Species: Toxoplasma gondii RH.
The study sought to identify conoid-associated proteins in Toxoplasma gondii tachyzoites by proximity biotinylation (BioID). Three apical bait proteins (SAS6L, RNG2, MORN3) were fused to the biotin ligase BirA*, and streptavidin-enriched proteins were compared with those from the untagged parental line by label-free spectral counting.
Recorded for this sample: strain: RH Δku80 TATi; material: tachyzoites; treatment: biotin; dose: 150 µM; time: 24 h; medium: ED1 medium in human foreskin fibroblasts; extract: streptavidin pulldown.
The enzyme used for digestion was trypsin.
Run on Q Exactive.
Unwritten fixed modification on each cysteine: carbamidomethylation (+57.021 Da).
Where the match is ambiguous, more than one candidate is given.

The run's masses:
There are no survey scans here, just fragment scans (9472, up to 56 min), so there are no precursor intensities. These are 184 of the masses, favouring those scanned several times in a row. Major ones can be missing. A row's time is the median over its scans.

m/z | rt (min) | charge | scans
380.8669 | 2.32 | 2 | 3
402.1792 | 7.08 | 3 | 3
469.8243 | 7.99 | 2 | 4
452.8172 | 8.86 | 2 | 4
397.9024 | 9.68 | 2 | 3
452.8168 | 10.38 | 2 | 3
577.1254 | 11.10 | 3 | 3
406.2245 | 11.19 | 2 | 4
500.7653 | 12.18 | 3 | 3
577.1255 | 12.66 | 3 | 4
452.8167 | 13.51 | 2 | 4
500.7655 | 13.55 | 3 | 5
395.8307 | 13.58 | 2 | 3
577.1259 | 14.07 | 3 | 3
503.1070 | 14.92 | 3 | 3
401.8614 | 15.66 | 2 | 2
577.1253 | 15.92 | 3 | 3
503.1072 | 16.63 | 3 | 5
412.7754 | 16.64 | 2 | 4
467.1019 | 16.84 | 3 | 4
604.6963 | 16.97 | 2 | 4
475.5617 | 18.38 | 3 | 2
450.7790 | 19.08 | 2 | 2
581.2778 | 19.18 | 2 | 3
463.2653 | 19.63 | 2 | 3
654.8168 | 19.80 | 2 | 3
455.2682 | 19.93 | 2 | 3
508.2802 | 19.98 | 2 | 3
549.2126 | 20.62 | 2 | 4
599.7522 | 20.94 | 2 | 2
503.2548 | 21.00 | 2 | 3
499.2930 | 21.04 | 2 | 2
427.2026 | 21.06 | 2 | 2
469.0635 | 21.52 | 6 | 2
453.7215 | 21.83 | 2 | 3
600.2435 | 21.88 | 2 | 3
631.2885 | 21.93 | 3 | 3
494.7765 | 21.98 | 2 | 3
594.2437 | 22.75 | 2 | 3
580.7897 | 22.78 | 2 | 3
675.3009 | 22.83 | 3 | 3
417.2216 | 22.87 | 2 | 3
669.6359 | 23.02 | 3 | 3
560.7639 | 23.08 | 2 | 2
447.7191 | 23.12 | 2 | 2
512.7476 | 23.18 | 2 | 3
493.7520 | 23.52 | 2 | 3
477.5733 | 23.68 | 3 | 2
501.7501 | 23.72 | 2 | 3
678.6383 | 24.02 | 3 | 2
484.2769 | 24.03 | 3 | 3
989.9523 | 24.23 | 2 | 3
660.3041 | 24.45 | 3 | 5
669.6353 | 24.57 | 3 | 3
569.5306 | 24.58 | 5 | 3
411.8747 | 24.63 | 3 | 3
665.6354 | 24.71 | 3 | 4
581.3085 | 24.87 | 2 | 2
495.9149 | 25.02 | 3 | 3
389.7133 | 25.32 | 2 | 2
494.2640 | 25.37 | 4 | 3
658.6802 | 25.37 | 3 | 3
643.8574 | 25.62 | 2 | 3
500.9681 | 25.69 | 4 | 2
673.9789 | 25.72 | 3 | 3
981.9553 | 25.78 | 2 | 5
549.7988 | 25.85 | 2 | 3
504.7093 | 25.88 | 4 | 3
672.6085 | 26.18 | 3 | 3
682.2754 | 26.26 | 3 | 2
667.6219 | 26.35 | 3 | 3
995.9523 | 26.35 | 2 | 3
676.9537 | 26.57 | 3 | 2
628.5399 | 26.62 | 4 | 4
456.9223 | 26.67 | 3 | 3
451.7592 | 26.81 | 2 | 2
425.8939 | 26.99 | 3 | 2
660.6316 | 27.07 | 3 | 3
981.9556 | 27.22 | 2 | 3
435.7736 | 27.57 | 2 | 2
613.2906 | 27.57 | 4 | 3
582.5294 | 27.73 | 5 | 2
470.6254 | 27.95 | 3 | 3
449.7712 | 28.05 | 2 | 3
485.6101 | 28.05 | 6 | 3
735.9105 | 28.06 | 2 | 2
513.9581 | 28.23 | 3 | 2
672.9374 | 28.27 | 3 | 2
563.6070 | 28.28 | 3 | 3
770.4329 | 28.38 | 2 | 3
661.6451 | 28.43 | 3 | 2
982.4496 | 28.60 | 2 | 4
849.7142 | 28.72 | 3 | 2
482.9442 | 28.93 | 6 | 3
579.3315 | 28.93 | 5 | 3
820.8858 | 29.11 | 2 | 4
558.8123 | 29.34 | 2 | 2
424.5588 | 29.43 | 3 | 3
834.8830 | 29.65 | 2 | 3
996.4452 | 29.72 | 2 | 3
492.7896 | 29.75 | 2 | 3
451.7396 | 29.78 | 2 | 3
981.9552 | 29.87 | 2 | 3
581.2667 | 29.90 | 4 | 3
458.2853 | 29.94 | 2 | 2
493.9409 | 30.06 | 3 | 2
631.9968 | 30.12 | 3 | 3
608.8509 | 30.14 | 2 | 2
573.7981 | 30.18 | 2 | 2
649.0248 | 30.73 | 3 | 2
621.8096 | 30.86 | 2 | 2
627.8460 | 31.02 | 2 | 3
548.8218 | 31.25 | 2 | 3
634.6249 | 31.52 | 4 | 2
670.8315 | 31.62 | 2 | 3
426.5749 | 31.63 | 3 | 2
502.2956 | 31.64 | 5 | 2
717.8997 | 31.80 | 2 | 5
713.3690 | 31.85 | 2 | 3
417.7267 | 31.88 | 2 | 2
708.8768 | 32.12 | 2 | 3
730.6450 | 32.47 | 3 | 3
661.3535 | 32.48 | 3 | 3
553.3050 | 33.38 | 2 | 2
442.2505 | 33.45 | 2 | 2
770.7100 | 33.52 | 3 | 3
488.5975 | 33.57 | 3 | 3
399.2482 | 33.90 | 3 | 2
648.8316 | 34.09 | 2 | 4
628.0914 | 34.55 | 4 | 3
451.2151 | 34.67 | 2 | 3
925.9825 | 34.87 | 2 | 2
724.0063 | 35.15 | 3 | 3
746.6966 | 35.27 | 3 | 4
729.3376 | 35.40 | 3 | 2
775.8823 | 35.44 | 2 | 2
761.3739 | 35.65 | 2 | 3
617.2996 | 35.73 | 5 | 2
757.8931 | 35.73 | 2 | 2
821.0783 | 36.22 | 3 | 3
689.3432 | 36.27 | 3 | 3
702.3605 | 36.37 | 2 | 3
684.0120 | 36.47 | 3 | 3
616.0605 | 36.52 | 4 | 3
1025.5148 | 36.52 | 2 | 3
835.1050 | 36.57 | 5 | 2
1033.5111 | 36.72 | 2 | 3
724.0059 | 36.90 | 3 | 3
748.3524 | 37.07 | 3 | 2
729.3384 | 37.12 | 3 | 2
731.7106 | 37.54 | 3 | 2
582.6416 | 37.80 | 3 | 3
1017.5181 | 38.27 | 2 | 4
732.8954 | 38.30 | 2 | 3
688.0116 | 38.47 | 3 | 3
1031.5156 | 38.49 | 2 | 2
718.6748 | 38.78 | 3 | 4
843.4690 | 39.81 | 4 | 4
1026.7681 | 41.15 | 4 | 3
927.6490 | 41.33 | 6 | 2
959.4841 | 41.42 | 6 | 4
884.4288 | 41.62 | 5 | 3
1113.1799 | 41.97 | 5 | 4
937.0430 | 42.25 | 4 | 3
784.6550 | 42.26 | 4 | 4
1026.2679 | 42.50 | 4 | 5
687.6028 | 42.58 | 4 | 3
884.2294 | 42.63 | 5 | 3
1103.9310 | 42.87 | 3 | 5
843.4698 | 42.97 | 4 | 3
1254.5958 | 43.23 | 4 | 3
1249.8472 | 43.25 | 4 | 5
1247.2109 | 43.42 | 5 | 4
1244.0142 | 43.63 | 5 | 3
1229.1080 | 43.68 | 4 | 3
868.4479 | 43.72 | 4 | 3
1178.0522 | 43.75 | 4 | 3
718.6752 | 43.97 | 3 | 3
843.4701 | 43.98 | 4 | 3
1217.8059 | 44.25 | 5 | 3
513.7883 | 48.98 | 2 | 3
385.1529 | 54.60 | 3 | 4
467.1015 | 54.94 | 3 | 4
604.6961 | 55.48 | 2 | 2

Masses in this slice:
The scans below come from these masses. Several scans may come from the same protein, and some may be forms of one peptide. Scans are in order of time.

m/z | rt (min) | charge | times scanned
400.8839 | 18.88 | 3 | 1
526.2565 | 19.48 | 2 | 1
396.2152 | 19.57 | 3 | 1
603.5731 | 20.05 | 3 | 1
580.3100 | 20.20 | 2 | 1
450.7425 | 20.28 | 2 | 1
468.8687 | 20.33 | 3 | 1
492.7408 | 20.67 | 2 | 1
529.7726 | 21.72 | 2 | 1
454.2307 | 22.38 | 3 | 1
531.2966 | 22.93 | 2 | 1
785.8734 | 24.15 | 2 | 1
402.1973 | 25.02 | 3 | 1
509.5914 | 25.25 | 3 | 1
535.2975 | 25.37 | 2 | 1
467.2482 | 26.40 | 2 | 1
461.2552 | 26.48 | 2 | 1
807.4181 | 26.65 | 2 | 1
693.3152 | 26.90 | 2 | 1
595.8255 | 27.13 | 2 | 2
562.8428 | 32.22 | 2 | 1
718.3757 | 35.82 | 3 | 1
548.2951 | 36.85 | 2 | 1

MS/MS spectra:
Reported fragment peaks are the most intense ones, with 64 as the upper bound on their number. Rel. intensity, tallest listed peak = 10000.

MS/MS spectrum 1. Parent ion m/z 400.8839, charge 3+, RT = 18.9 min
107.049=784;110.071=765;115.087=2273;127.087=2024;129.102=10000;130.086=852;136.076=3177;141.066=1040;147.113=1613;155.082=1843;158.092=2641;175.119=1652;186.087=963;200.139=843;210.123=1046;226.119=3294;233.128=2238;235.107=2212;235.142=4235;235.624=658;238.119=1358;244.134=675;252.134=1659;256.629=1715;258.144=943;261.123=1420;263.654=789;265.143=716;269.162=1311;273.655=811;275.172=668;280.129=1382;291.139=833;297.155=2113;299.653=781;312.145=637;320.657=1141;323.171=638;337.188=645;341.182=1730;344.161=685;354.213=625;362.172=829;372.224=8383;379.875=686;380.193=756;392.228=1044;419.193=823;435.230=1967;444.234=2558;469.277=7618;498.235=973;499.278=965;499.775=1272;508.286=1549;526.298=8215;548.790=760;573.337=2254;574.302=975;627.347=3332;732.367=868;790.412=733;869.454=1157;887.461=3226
Peak identities: 147.113 [y1] | 275.172 [y2] | 372.224 [y3] | 469.277 [y4] | 235.142 [y4^2] | 526.298 [y5] | 263.654 [y5^2] | 627.347 [y6] | 790.412 [y7] | 887.461 [y8] | 444.234 [y8^2] | 508.286 [y9^2] | 186.087 [b2] | 574.302 [b5] | 732.367 [b7] | 129.102 [y1-18] | 130.086 [y1-17] | 258.144 [y2-17] | 354.213 [y3-18] | 869.454 [y8-18] | 435.230 [y8-18^2] | 499.278 [y9-18^2] | 297.155 [b3-17] | 158.092 [a2] | 127.087 [internal-GP-28] | 155.082 [internal-GP] | 200.139 [internal-AK] | 226.119 [internal-PQ] | 233.128 [internal-PY-28] | 252.134 [internal-GPP] | 261.123 [internal-PY] | 323.171 [internal-PPQ] | 344.161 [internal-PYT-18] | 362.172 [internal-PYT] | 380.193 [internal-GPPQ] | 419.193 [internal-PYTG] | 136.076 [Y immonium]
Candidate sequences:
1. NAKPYTGPPQK [high]

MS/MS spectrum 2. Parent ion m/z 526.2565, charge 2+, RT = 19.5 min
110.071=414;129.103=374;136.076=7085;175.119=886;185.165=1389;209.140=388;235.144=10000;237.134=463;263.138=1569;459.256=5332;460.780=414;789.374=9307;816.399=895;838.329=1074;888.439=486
Peak identities: 459.256 [y5] | 789.374 [y8] | 888.439 [y9] | 263.138 [b2] | 129.103 [y1-18] | 235.144 [a2] | 136.076 [Y immonium]
Candidate sequences:
1. YVSNEPGASK [fairly high]

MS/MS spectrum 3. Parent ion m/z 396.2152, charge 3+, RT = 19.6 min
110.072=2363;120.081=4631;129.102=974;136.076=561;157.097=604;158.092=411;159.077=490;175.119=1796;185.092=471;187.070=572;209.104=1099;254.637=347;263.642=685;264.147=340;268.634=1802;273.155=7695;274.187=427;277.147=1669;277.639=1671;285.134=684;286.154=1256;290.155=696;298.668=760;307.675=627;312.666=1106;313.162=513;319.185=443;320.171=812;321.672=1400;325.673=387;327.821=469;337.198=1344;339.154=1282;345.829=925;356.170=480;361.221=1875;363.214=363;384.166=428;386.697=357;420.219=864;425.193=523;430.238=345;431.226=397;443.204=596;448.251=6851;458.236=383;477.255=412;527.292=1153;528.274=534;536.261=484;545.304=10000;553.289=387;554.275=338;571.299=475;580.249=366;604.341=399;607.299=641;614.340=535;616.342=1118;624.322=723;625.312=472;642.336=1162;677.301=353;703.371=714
Peak identities: 175.119 [y1] | 274.187 [y2] | 361.221 [y3] | 448.251 [y4] | 545.304 [y5] | 273.155 [y5^2] | 616.342 [y6] | 703.371 [y7] | 337.198 [b3] | 571.299 [b5] | 286.154 [b5^2] | 642.336 [b6] | 321.672 [b6^2] | 158.092 [y1-17] | 430.238 [y4-18] | 431.226 [y4-17] | 527.292 [y5-18] | 528.274 [y5-17] | 264.147 [y5-18^2] | 319.185 [b3-18] | 320.171 [b3-17] | 553.289 [b5-18] | 554.275 [b5-17] | 277.147 [b5-18^2] | 277.639 [b5-17^2] | 624.322 [b6-18] | 625.312 [b6-17] | 312.666 [b6-18^2] | 614.340 [a6] | 157.097 [internal-PS-28] | 159.077 [internal-SA] | 185.092 [internal-PS] | 209.104 [internal-AH] | 285.134 [internal-HF] | 356.170 [internal-AHF] | 443.204 [internal-AHFS] | 110.072 [H immonium] | 120.081 [F immonium]
Candidate sequences:
1. KAHFSAPSSVR [high]

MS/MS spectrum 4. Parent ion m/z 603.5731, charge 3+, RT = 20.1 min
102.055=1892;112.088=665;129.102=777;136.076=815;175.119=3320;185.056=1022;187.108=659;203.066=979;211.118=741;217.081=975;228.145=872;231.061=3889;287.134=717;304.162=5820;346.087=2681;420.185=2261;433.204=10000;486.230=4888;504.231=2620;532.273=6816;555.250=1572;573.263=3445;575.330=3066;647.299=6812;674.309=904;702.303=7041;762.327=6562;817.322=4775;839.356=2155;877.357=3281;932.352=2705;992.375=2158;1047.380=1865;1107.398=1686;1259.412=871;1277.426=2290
Peak identities: 175.119 [y1] | 304.162 [y2] | 433.204 [y3] | 532.273 [y4] | 647.299 [y5] | 762.327 [y6] | 877.357 [y7] | 992.375 [y8] | 1107.398 [y9] | 228.145 [b2] | 486.230 [b4] | 573.263 [b5] | 287.134 [b5^2] | 702.303 [b6] | 817.322 [b7] | 932.352 [b8] | 1047.380 [b9] | 1277.426 [b11] | 211.118 [b2-17] | 555.250 [b5-18] | 1259.412 [b11-18] | 674.309 [a6] | 203.066 [internal-DD-28] | 217.081 [internal-ES] | 231.061 [internal-DD] | 346.087 [internal-DDD] | 102.055 [E immonium] | 112.088 [R-17 immonium]
Candidate sequences:
1. AREESEDDDDDVEER [high]

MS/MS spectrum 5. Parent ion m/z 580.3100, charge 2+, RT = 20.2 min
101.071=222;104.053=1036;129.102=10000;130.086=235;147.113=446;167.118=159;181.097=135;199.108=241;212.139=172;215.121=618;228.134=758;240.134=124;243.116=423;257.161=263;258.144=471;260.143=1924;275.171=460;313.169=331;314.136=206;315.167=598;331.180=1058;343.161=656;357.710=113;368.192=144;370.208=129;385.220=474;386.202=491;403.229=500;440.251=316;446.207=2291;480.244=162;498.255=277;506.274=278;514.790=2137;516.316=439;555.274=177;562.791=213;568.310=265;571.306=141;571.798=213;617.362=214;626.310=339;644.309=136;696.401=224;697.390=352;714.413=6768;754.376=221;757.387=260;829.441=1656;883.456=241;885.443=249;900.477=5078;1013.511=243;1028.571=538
Peak identities: 147.113 [y1] | 275.171 [y2] | 403.229 [y3] | 516.316 [y4] | 617.362 [y5] | 714.413 [y6] | 357.710 [y6^2] | 829.441 [y7] | 900.477 [y8] | 1028.571 [y9] | 514.790 [y9^2] | 260.143 [b2] | 331.180 [b3] | 446.207 [b4] | 644.309 [b6] | 757.387 [b7] | 885.443 [b8] | 1013.511 [b9] | 129.102 [y1-18] | 130.086 [y1-17] | 257.161 [y2-18] | 258.144 [y2-17] | 385.220 [y3-18] | 386.202 [y3-17] | 696.401 [y6-18] | 697.390 [y6-17] | 883.456 [y8-17] | 506.274 [y9-17^2] | 243.116 [b2-17] | 313.169 [b3-18] | 498.255 [b9-18^2] | 571.306 [parent-18^2] | 571.798 [parent-17^2] | 181.097 [internal-PT-18] | 199.108 [internal-PT] | 314.136 [internal-DPT] | 315.167 [internal-KAD] | 370.208 [internal-LQQ] | 440.251 [internal-PTLQ] | 568.310 [internal-PTLQQ] | 101.071 [Q immonium] | 104.053 [M immonium]
Candidate sequences:
1. MKADPTLQQK [high]

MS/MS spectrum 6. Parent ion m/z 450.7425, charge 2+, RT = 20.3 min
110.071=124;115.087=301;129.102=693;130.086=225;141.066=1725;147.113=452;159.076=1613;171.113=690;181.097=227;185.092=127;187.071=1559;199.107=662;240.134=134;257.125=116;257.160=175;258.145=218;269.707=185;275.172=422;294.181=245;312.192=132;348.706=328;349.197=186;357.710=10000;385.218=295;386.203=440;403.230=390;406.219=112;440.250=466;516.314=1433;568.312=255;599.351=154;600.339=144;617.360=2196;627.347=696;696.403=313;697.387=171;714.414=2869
Compared with scan 5, this peptide measures about 259.13 Da lighter. Shared peaks include that scan's y1, y2, y3, y4, y5, y6 and y6^2. Moved by the same mass: that scan's b4 to 187.071 (b2 here).
Peak identities: 147.113 [y1] | 275.172 [y2] | 403.230 [y3] | 516.314 [y4] | 617.360 [y5] | 714.414 [y6] | 357.710 [y6^2] | 187.071 [b2] | 129.102 [y1-18] | 130.086 [y1-17] | 257.160 [y2-18] | 258.145 [y2-17] | 385.218 [y3-18] | 386.203 [y3-17] | 599.351 [y5-18] | 600.339 [y5-17] | 696.403 [y6-18] | 697.387 [y6-17] | 348.706 [y6-18^2] | 349.197 [y6-17^2] | 406.219 [y7-18^2] | 159.076 [a2] | 171.113 [internal-PT-28] | 181.097 [internal-PT-18] | 199.107 [internal-PT] | 257.125 [internal-QQ] | 294.181 [internal-PTL-18] | 312.192 [internal-PTL] | 440.250 [internal-PTLQ] | 568.312 [internal-PTLQQ]
Candidate sequences:
1. ADPTLQQK [high]

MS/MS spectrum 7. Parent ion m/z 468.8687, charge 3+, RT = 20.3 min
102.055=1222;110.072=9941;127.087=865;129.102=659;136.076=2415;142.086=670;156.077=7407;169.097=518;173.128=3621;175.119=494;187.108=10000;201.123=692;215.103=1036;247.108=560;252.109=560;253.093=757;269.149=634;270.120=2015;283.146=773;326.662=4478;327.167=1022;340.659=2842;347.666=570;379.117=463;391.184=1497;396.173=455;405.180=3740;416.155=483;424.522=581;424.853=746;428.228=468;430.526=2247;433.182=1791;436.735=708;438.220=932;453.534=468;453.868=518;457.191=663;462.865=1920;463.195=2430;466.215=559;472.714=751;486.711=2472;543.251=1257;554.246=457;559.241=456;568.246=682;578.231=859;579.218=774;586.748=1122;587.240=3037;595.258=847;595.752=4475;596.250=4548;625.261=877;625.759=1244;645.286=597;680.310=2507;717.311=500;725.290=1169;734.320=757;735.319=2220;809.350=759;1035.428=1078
Peak identities: 156.077 [y1] | 270.120 [y2] | 433.182 [y3] | 596.250 [y4] | 725.290 [y5] | 595.752 [y9^2] | 645.286 [y10^2] | 430.526 [y10^3] | 215.103 [b2] | 428.228 [b4] | 543.251 [b5] | 680.310 [b6] | 340.659 [b6^2] | 809.350 [b7] | 405.180 [b7^2] | 486.711 [b8^2] | 568.246 [b9^2] | 625.261 [b10^2] | 252.109 [y2-18] | 253.093 [y2-17] | 416.155 [y3-17] | 579.218 [y4-17] | 586.748 [y9-18^2] | 587.240 [y9-17^2] | 396.173 [b7-18^2] | 559.241 [b9-18^2] | 187.108 [a2] | 462.865 [parent-18^3] | 463.195 [parent-17^3] | 466.215 [internal-GRDH] | 102.055 [E immonium] | 110.072 [H immonium] | 136.076 [Y immonium] | 625.759 [b10^2 13C]
Candidate sequences:
1. DVGRDHEYYNH [high]

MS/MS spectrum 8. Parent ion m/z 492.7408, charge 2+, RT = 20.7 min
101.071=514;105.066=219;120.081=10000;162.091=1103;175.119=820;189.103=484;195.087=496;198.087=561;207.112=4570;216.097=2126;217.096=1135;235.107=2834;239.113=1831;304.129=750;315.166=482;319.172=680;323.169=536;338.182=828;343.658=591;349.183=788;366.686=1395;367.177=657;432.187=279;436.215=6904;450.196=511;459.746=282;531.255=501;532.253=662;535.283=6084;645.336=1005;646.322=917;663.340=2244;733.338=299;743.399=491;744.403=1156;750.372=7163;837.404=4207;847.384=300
Peak identities: 175.119 [y1] | 349.183 [y3] | 436.215 [y4] | 535.283 [y5] | 663.340 [y6] | 750.372 [y7] | 837.404 [y8] | 235.107 [b2] | 450.196 [b4] | 645.336 [y6-18] | 323.169 [y6-18^2] | 366.686 [y7-18^2] | 367.177 [y7-17^2] | 217.096 [b2-18] | 304.129 [b3-18] | 432.187 [b4-18] | 531.255 [b5-18] | 207.112 [a2] | 198.087 [internal-SQ-18] | 216.097 [internal-SQ] | 315.166 [internal-SQV] | 101.071 [Q immonium] | 120.081 [F immonium]
Candidate sequences:
1. FSSQVSSSR [high]

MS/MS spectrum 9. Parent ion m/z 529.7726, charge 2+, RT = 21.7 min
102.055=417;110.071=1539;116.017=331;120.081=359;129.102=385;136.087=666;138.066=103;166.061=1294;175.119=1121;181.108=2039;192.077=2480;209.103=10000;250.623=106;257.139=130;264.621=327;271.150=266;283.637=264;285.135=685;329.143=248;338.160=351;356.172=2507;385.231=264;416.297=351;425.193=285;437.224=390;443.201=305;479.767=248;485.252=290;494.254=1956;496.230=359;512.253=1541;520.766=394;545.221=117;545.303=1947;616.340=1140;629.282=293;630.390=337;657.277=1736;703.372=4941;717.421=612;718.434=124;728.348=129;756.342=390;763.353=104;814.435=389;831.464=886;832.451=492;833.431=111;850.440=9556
Relative to scan 3, this peptide measures about 128.09 Da lighter. Recurring here: scan 3's y1, y5, y6 and y7. Shifted by that mass: that scan's b3 to 209.103 (b2 here), b5 to 443.201 (b4 here).
Peak identities: 175.119 [y1] | 545.303 [y5] | 616.340 [y6] | 703.372 [y7] | 850.440 [y8] | 494.254 [y9^2] | 209.103 [b2] | 356.172 [b3] | 443.201 [b4] | 485.252 [y9-18^2] | 338.160 [b3-18] | 425.193 [b4-18] | 496.230 [b5-18] | 181.108 [a2] | 520.766 [parent-18^2] | 257.139 [internal-HF-28] | 285.135 [internal-HF] | 110.071 [H immonium] | 120.081 [F immonium]
Candidate sequences:
1. AHFSAPSSVR [high]
Another precursor seems to contribute: RGGPCEVNSVDLKR (3+, m/z 529.61): 271.150 [b3] | 416.297 [y3] | 630.390 [y5] | 657.277 [b6] | 717.421 [y6] | 756.342 [b7] | 831.464 [y7]

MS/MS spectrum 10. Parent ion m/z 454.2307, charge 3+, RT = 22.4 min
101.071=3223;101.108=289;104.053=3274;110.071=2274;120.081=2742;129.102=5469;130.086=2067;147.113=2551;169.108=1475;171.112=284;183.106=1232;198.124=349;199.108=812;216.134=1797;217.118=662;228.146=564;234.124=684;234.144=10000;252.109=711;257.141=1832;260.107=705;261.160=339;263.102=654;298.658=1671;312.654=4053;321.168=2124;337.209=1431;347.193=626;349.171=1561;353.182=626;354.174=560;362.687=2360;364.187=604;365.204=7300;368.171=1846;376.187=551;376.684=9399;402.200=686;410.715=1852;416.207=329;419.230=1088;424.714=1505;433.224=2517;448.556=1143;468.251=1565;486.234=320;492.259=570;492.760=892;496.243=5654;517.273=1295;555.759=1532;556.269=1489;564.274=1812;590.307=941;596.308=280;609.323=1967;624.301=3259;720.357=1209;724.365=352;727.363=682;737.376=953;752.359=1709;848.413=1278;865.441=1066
Peak identities: 147.113 [y1] | 234.144 [y2] | 349.171 [y3] | 609.323 [y5] | 737.376 [y6] | 228.146 [b2] | 365.204 [b3] | 183.106 [b3^2] | 496.243 [b4] | 624.301 [b5] | 312.654 [b5^2] | 752.359 [b6] | 376.684 [b6^2] | 865.441 [b7] | 433.224 [b7^2] | 564.274 [b9^2] | 129.102 [y1-18] | 130.086 [y1-17] | 216.134 [y2-18] | 217.118 [y2-17] | 720.357 [y6-17] | 347.193 [b3-18] | 368.171 [b6-17^2] | 848.413 [b7-17] | 424.714 [b7-17^2] | 555.759 [b9-17^2] | 337.209 [a3] | 468.251 [a4] | 596.308 [a5] | 724.365 [a6] | 448.556 [parent-17^3] | 260.107 [internal-MQ] | 261.160 [internal-LF] | 263.102 [internal-FD] | 376.187 [internal-LFD] | 517.273 [internal-QQLF] | 101.071 [Q immonium] | 101.108 [K immonium] | 104.053 [M immonium] | 110.071 [H immonium] | 120.081 [F immonium]
Candidate sequences:
1. RAHMQQLFDSK [high]

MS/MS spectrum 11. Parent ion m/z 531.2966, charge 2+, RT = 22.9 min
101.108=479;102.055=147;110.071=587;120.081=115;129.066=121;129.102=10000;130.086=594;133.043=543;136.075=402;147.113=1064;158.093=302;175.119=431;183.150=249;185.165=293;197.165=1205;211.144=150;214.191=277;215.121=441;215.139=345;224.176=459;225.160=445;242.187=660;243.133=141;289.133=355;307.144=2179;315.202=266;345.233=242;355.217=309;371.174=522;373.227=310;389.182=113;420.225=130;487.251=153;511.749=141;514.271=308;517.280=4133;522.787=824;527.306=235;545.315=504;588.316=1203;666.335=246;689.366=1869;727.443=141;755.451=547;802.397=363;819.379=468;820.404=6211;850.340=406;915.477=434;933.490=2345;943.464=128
Peak identities: 147.113 [y1] | 307.144 [y2] | 420.225 [y3] | 517.280 [y4] | 588.316 [y5] | 689.366 [y6] | 820.404 [y7] | 933.490 [y8] | 242.187 [b2] | 373.227 [b3] | 545.315 [b5] | 755.451 [b7] | 915.477 [b8] | 129.102 [y1-18] | 130.086 [y1-17] | 289.133 [y2-18] | 802.397 [y7-18] | 224.176 [b2-18] | 225.160 [b2-17] | 355.217 [b3-18] | 527.306 [b5-18] | 101.108 [a1] | 214.191 [a2] | 345.233 [a3] | 522.787 [parent-17^2] | 183.150 [internal-PL-28] | 211.144 [internal-PL] | 371.174 [internal-PLC] | 133.043 [C(cam) immonium]
Candidate sequences:
1. KIMTAPLCK [high]

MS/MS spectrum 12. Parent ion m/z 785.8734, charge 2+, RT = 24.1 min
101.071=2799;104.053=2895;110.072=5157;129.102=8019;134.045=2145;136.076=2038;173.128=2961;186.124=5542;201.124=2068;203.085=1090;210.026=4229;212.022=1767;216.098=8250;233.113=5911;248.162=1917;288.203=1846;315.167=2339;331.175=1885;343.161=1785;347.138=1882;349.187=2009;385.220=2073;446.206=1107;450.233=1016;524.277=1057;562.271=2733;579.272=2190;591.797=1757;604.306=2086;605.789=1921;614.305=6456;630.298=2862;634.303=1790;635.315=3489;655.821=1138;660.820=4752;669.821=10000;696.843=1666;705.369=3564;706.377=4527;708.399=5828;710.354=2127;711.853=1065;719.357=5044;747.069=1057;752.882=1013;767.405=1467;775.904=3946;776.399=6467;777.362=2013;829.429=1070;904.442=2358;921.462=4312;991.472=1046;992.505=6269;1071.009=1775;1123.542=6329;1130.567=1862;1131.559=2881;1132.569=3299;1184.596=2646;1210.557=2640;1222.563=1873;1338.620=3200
Peak identities: 134.045 [y1] | 233.113 [y2] | 1222.563 [y11] | 186.124 [b2] | 349.187 [b3] | 450.233 [b4] | 579.272 [b5] | 921.462 [b8] | 992.505 [b9] | 1123.542 [b10] | 562.271 [b10^2] | 1210.557 [b11] | 605.789 [b11^2] | 1338.620 [b12] | 669.821 [b12^2] | 719.357 [b13^2] | 343.161 [y3-18] | 331.175 [b3-18] | 904.442 [b8-17] | 660.820 [b12-18^2] | 710.354 [b13-18^2] | 777.362 [parent-17^2] | 203.085 [internal-AM] | 216.098 [internal-SQ] | 315.167 [internal-SQV] | 347.138 [internal-MSQ] | 446.206 [internal-MSQV] | 101.071 [Q immonium] | 104.053 [M immonium] | 136.076 [Y immonium]
Candidate sequences:
1. GKYTEKDVAMSQVD [high]

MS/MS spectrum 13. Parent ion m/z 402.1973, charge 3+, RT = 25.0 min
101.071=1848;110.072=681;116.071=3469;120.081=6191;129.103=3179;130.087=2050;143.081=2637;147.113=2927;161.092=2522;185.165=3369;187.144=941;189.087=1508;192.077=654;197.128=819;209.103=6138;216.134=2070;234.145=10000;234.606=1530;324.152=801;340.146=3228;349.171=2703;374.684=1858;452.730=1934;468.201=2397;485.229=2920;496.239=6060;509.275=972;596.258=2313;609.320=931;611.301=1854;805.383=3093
Compared with scan 10, the neutral mass is about 156.10 Da lighter. Recurring here: that scan's y1, y2, y3 and y5. Shifted by that mass, divided by the ion's charge: that scan's b3 to 209.103 (b2 here), b4 to 340.146 (b3 here), b5 to 468.201 (b4 here), b5^2 to 234.606 (b4^2 here), b6 to 596.258 (b5 here).
Peak identities: 147.113 [y1] | 234.145 [y2] | 349.171 [y3] | 496.239 [y4] | 609.320 [y5] | 209.103 [b2] | 340.146 [b3] | 468.201 [b4] | 234.606 [b4^2] | 596.258 [b5] | 129.103 [y1-18] | 130.087 [y1-17] | 216.134 [y2-18] | 101.071 [Q immonium] | 110.072 [H immonium] | 120.081 [F immonium]
Candidate sequences:
1. AHMQQLFDSK [high]

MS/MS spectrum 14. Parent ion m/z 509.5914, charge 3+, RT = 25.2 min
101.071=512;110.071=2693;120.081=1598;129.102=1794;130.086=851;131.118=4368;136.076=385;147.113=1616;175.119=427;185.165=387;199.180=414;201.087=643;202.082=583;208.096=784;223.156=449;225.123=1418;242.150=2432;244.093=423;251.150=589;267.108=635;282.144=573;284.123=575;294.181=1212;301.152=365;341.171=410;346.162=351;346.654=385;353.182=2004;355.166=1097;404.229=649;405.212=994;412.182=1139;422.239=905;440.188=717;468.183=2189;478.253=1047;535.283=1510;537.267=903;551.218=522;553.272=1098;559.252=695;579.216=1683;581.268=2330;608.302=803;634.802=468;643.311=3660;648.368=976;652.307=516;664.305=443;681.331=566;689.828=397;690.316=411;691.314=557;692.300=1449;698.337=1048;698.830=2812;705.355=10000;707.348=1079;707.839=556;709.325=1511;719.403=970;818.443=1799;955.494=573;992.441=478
Peak identities: 147.113 [y1] | 294.181 [y2] | 422.239 [y3] | 537.267 [y4] | 608.302 [y5] | 705.355 [y6] | 353.182 [y6^2] | 818.443 [y7] | 955.494 [y8] | 478.253 [y8^2] | 643.311 [y11^2] | 242.150 [b2] | 709.325 [b6] | 355.166 [b6^2] | 553.272 [b10^2] | 129.102 [y1-18] | 130.086 [y1-17] | 404.229 [y3-18] | 405.212 [y3-17] | 634.802 [y11-17^2] | 698.337 [y12-18^2] | 698.830 [y12-17^2] | 225.123 [b2-17] | 691.314 [b6-18] | 692.300 [b6-17] | 346.162 [b6-18^2] | 346.654 [b6-17^2] | 681.331 [a6] | 202.082 [internal-SN] | 223.156 [internal-HL-28] | 244.093 [internal-NE] | 251.150 [internal-HL] | 267.108 [internal-EH] | 284.123 [internal-PAD] | 412.182 [internal-PADQ] | 468.183 [internal-SNEH] | 559.252 [internal-PADQF] | 101.071 [Q immonium] | 110.071 [H immonium] | 120.081 [F immonium]
Candidate sequences:
1. LQSNEHLPADQFK [high]

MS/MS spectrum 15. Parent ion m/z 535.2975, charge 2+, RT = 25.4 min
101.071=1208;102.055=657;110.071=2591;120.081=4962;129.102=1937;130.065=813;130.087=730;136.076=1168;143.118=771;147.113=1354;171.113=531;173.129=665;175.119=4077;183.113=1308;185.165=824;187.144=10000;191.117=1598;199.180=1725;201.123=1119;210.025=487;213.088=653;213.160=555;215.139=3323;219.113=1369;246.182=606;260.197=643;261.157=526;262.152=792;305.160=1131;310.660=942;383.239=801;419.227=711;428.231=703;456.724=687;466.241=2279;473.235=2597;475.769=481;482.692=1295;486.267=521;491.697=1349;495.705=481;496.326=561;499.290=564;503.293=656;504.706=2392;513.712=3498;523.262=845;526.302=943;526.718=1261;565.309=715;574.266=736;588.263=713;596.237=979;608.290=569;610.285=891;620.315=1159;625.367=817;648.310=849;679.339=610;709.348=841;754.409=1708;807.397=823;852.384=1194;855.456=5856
Peak identities: 147.113 [y1] | 246.182 [y2] | 383.239 [y3] | 496.326 [y4] | 625.367 [y5] | 754.409 [y6] | 855.456 [y7] | 428.231 [y7^2] | 215.139 [b2] | 574.266 [b5] | 129.102 [y1-18] | 130.087 [y1-17] | 419.227 [y7-18^2] | 475.769 [y8-18^2] | 187.144 [a2] | 102.055 [E immonium] | 110.071 [H immonium]
Candidate sequences:
1. TLTEELHVK [high]

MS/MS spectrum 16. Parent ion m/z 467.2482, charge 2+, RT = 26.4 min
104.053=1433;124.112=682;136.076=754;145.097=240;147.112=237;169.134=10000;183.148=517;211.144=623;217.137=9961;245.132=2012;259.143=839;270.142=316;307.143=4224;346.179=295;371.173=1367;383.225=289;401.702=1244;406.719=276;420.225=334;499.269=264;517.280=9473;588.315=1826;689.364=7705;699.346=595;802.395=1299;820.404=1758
Compared with scan 11, this peptide measures about 128.10 Da lighter. The peaks in common include scan 11's y1, y2, y3, y4, y5, y6 and y7. Shifted by that mass: that scan's b3 to 245.132 (b2 here).
Peak identities: 147.112 [y1] | 307.143 [y2] | 420.225 [y3] | 517.280 [y4] | 259.143 [y4^2] | 588.315 [y5] | 689.364 [y6] | 820.404 [y7] | 245.132 [b2] | 346.179 [b3] | 499.269 [y4-18] | 802.395 [y7-18] | 401.702 [y7-18^2] | 217.137 [a2] | 183.148 [internal-PL-28] | 211.144 [internal-PL] | 270.142 [internal-TAP] | 371.173 [internal-PLC] | 383.225 [internal-TAPL] | 104.053 [M immonium]
Candidate sequences:
1. IMTAPLCK [high]

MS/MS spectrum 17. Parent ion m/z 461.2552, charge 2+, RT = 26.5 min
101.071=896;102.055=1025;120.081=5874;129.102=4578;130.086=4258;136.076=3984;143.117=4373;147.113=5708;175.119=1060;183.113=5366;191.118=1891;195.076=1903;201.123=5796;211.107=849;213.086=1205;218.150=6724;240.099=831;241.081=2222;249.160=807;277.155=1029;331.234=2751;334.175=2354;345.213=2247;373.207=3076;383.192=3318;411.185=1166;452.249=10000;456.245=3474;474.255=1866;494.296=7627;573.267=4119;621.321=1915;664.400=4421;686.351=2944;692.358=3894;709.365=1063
Peak identities: 147.113 [y1] | 218.150 [y2] | 331.234 [y3] | 494.296 [y4] | 664.400 [y6] | 129.102 [y1-18] | 130.086 [y1-17] | 201.123 [y2-17] | 240.099 [b2-18] | 241.081 [b2-17] | 411.185 [b4-17] | 573.267 [b5-18] | 686.351 [b6-18] | 101.071 [a1] | 452.249 [parent-18^2] | 249.160 [internal-IY-28] | 277.155 [internal-IY] | 334.175 [internal-GIY] | 102.055 [E immonium] | 136.076 [Y immonium]
Candidate sequences:
1. QEGIYLAK [high]

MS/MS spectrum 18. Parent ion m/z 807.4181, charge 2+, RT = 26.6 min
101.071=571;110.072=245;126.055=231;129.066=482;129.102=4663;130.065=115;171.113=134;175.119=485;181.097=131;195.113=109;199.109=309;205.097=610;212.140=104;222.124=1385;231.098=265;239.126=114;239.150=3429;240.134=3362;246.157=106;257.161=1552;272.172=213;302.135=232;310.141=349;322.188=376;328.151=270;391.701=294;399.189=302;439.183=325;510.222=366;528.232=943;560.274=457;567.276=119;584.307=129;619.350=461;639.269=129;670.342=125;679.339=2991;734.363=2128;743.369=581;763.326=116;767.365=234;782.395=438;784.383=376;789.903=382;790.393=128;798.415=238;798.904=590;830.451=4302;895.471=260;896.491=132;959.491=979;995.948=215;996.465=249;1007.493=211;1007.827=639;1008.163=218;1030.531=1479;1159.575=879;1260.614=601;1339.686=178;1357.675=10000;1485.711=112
Peak identities: 175.119 [y1] | 322.188 [y2] | 619.350 [y5] | 830.451 [y7] | 959.491 [y8] | 1030.531 [y9] | 1159.575 [y10] | 1260.614 [y11] | 1357.675 [y12] | 679.339 [y12^2] | 743.369 [y13^2] | 257.161 [b2] | 584.307 [b5] | 784.383 [b7] | 734.363 [y13-18^2] | 239.150 [b2-18] | 240.134 [b2-17] | 567.276 [b5-17] | 798.415 [parent-18^2] | 798.904 [parent-17^2] | 171.113 [internal-PT-28] | 181.097 [internal-PT-18] | 199.109 [internal-PT] | 231.098 [internal-TE] | 302.135 [internal-TEA] | 310.141 [internal-PTE-18] | 328.151 [internal-PTE] | 399.189 [internal-PTEA] | 528.232 [internal-PTEAE] | 101.071 [Q immonium]
Candidate sequences:
1. KQPTEAEPNPSLFR [high]

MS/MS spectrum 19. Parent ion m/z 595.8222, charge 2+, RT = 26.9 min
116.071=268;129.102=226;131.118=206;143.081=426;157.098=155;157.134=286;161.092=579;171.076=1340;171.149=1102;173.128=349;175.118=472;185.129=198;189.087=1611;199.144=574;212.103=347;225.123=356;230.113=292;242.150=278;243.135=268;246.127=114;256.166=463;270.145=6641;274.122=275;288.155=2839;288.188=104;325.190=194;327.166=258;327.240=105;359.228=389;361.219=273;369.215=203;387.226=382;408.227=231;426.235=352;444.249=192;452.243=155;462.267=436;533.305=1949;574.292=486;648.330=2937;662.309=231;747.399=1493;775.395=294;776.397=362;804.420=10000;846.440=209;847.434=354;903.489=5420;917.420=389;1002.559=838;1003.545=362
Peak identities: 175.118 [y1] | 361.219 [y3] | 462.267 [y4] | 533.305 [y5] | 648.330 [y6] | 747.399 [y7] | 804.420 [y8] | 903.489 [y9] | 452.243 [y9^2] | 1002.559 [y10] | 189.087 [b2] | 288.155 [b3] | 387.226 [b4] | 444.249 [b5] | 171.076 [b2-18] | 270.145 [b3-18] | 369.215 [b4-18] | 426.235 [b5-18] | 161.092 [a2] | 359.228 [a4] | 129.102 [internal-VG-28] | 157.098 [internal-VG] | 171.149 [internal-VV-28] | 199.144 [internal-VV] | 256.166 [internal-VVG]
Candidate sequences:
1. STVVGVDATSVR [high]

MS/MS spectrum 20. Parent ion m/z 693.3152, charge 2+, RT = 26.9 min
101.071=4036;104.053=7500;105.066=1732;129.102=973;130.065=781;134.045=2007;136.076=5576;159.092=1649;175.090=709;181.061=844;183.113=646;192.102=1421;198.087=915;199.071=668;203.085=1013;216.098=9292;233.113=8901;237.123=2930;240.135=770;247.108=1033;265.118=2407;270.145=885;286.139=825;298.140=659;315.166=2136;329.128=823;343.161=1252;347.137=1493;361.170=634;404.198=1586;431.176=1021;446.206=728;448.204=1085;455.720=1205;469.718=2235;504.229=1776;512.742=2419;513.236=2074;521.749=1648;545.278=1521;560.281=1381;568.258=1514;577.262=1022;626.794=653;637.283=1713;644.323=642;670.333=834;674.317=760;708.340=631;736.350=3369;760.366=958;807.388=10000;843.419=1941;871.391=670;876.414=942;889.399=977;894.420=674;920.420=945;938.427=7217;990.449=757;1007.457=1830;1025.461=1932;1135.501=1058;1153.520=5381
Relative to scan 12, this peptide measures about 185.12 Da lighter. Recurring here: that scan's y1 and y2. Shifted by that mass, divided by the ion's charge: that scan's b4 to 265.118 (b2 here), b8 to 736.350 (b6 here), b9 to 807.388 (b7 here), b10 to 938.427 (b8 here), b10^2 to 469.718 (b8^2 here).
Peak identities: 134.045 [y1] | 233.113 [y2] | 361.170 [y3] | 448.204 [y4] | 265.118 [b2] | 637.283 [b5] | 736.350 [b6] | 807.388 [b7] | 404.198 [b7^2] | 938.427 [b8] | 469.718 [b8^2] | 1025.461 [b9] | 513.236 [b9^2] | 1153.520 [b10] | 577.262 [b10^2] | 626.794 [b11^2] | 343.161 [y3-18] | 431.176 [y4-17] | 247.108 [b2-18] | 920.420 [b8-18] | 1007.457 [b9-18] | 504.229 [b9-18^2] | 1135.501 [b10-18] | 568.258 [b10-18^2] | 237.123 [a2] | 175.090 [internal-AM-28] | 198.087 [internal-SQ-18] | 203.085 [internal-AM] | 216.098 [internal-SQ] | 286.139 [internal-DVA] | 315.166 [internal-SQV] | 329.128 [internal-MSQ-18] | 347.137 [internal-MSQ] | 446.206 [internal-MSQV] | 101.071 [Q immonium] | 104.053 [M immonium] | 136.076 [Y immonium]
Candidate sequences:
1. YTEKDVAMSQVD [high]

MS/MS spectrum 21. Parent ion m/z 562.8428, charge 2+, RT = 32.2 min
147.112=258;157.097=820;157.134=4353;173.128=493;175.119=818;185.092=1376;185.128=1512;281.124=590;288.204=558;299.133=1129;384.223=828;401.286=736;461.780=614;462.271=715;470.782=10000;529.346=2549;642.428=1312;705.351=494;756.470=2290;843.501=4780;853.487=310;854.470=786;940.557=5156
Peak identities: 175.119 [y1] | 288.204 [y2] | 401.286 [y3] | 529.346 [y4] | 642.428 [y5] | 756.470 [y6] | 843.501 [y7] | 940.557 [y8] | 470.782 [y8^2] | 185.128 [b2] | 461.780 [y8-18^2] | 462.271 [y8-17^2] | 157.134 [a2] | 157.097 [internal-PS-28] | 185.092 [internal-PS] | 281.124 [internal-PSN-18] | 299.133 [internal-PSN]
Candidate sequences:
1. ALPSNIQIIR [high]

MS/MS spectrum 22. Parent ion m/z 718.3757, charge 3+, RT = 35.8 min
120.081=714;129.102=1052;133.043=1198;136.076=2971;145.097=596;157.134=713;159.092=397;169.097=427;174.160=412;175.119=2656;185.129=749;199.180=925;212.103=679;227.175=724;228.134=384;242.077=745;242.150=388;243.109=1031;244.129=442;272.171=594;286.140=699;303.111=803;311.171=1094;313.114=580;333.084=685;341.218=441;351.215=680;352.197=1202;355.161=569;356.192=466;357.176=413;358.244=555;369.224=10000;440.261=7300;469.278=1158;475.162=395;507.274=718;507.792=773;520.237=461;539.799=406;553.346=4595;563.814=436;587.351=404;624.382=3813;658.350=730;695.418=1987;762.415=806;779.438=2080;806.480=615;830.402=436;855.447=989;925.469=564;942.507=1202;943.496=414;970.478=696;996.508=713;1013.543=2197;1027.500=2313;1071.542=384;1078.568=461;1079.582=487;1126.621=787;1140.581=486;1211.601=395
Peak identities: 175.119 [y1] | 272.171 [y2] | 369.224 [y3] | 440.261 [y4] | 553.346 [y5] | 624.382 [y6] | 695.418 [y7] | 855.447 [y8] | 970.478 [y9] | 1027.500 [y10] | 1140.581 [y11] | 227.175 [b2] | 341.218 [b3] | 469.278 [b4] | 779.438 [b7] | 942.507 [b8] | 1013.543 [b9] | 1126.621 [b10] | 351.215 [y3-18] | 352.197 [y3-17] | 762.415 [b7-17] | 925.469 [b8-17] | 996.508 [b9-17] | 199.180 [a2] | 157.134 [internal-AL-28] | 169.097 [internal-AP] | 185.129 [internal-AL] | 212.103 [internal-PN] | 228.134 [internal-LN] | 242.150 [internal-ALG] | 243.109 [internal-NQ] | 286.140 [internal-LGD] | 303.111 [internal-CAA] | 311.171 [internal-PNV] | 333.084 [internal-GDC] | 356.192 [internal-LNQ] | 357.176 [internal-ALGD] | 133.043 [C(cam) immonium] | 136.076 [Y immonium]
Candidate sequences:
1. LLNQPNVYALGDCAAIAPPR [high]

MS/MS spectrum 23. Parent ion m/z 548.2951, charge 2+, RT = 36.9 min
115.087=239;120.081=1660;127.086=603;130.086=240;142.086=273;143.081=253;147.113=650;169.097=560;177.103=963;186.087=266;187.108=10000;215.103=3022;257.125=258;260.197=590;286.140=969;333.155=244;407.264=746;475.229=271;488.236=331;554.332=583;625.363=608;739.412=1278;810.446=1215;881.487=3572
Peak identities: 147.113 [y1] | 260.197 [y2] | 407.264 [y3] | 554.332 [y4] | 625.363 [y5] | 739.412 [y6] | 810.446 [y7] | 881.487 [y8] | 215.103 [b2] | 286.140 [b3] | 130.086 [y1-17] | 187.108 [a2] | 115.087 [internal-AA-28] | 143.081 [internal-AA] | 186.087 [internal-AN] | 257.125 [internal-AAN] | 333.155 [internal-NAF] | 120.081 [F immonium]
Candidate sequences:
1. DVAANAFFLK [high]

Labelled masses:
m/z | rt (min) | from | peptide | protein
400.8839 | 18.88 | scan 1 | NAKPYTGPPQK | NADH:ubiquinone reductase (non-electrogenic) (B9PTW2)
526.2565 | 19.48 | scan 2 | YVSNEPGASK | NADH:ubiquinone reductase (non-electrogenic) (B9PTW2)
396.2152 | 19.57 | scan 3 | KAHFSAPSSVR | 60S ribosomal protein L26, putative (B6KH63)
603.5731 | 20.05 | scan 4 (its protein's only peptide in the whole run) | AREESEDDDDDVEER | Transmembrane protein (A0A7J6JWE7) (rests on one peptide)
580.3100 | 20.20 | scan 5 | MKADPTLQQK | 60S ribosomal protein L18a (B9PLQ2)
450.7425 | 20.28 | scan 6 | ADPTLQQK | 60S ribosomal protein L18a (B9PLQ2)
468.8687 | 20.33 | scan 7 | DVGRDHEYYNH | NADH:ubiquinone reductase (non-electrogenic) (B9PTW2)
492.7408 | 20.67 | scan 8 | FSSQVSSSR | 60S ribosomal protein L26, putative (B6KH63)
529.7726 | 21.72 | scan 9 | AHFSAPSSVR | 60S ribosomal protein L26, putative (B6KH63)
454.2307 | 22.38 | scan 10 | RAHMQQLFDSK | 60S ribosomal protein L18a (B9PLQ2)
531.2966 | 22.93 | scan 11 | KIMTAPLCK | 60S ribosomal protein L26, putative (B6KH63)
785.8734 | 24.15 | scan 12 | GKYTEKDVAMSQVD | 60S ribosomal protein L26, putative (B6KH63)
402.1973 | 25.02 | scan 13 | AHMQQLFDSK | 60S ribosomal protein L18a (B9PLQ2)
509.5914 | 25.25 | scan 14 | LQSNEHLPADQFK | NADH:ubiquinone reductase (non-electrogenic) (B9PTW2)
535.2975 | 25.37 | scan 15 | TLTEELHVK | NADH:ubiquinone reductase (non-electrogenic) (B9PTW2)
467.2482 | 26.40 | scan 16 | IMTAPLCK | 60S ribosomal protein L26, putative (B6KH63)
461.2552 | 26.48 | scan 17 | QEGIYLAK | NADH:ubiquinone reductase (non-electrogenic) (B9PTW2)
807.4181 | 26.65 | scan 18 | KQPTEAEPNPSLFR | 60S ribosomal protein L18a (B9PLQ2)
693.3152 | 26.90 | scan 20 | YTEKDVAMSQVD | 60S ribosomal protein L26, putative (B6KH63)
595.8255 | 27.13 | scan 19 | STVVGVDATSVR | NADH:ubiquinone reductase (non-electrogenic) (B9PTW2)
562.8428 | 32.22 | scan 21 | ALPSNIQIIR | 60S ribosomal protein L18a (B9PLQ2)
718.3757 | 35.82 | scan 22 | LLNQPNVYALGDCAAIAPPR | NADH:ubiquinone reductase (non-electrogenic) (B9PTW2)
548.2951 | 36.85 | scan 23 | DVAANAFFLK | NADH:ubiquinone reductase (non-electrogenic) (B9PTW2)

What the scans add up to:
- Scans 1, 2, 7, 14, 15, 17, 19, 22 and 23: 9 peptides of NADH:ubiquinone reductase (non-electrogenic) (BN1205_082690, B9PTW2). These scans cover residues 143-153, 270-279, 375-383, 388-409, 459-478, 524-536, 558-565 and 647-657 of its 657 residues.
- Scans 3, 8, 9, 11, 12, 16 and 20: 7 peptides of 60S ribosomal protein L26, putative (BN1205_003390, B6KH63). These scans cover residues 3-11, 16-26, 28-36 and 128-141 of its 141 residues.
- Scans 5, 6, 10, 13, 18 and 21: 6 peptides of 60S ribosomal protein L18a (BN1205_072060, B9PLQ2). These scans cover residues 1-10, 20-33, 123-132 and 143-153 of its 183 residues.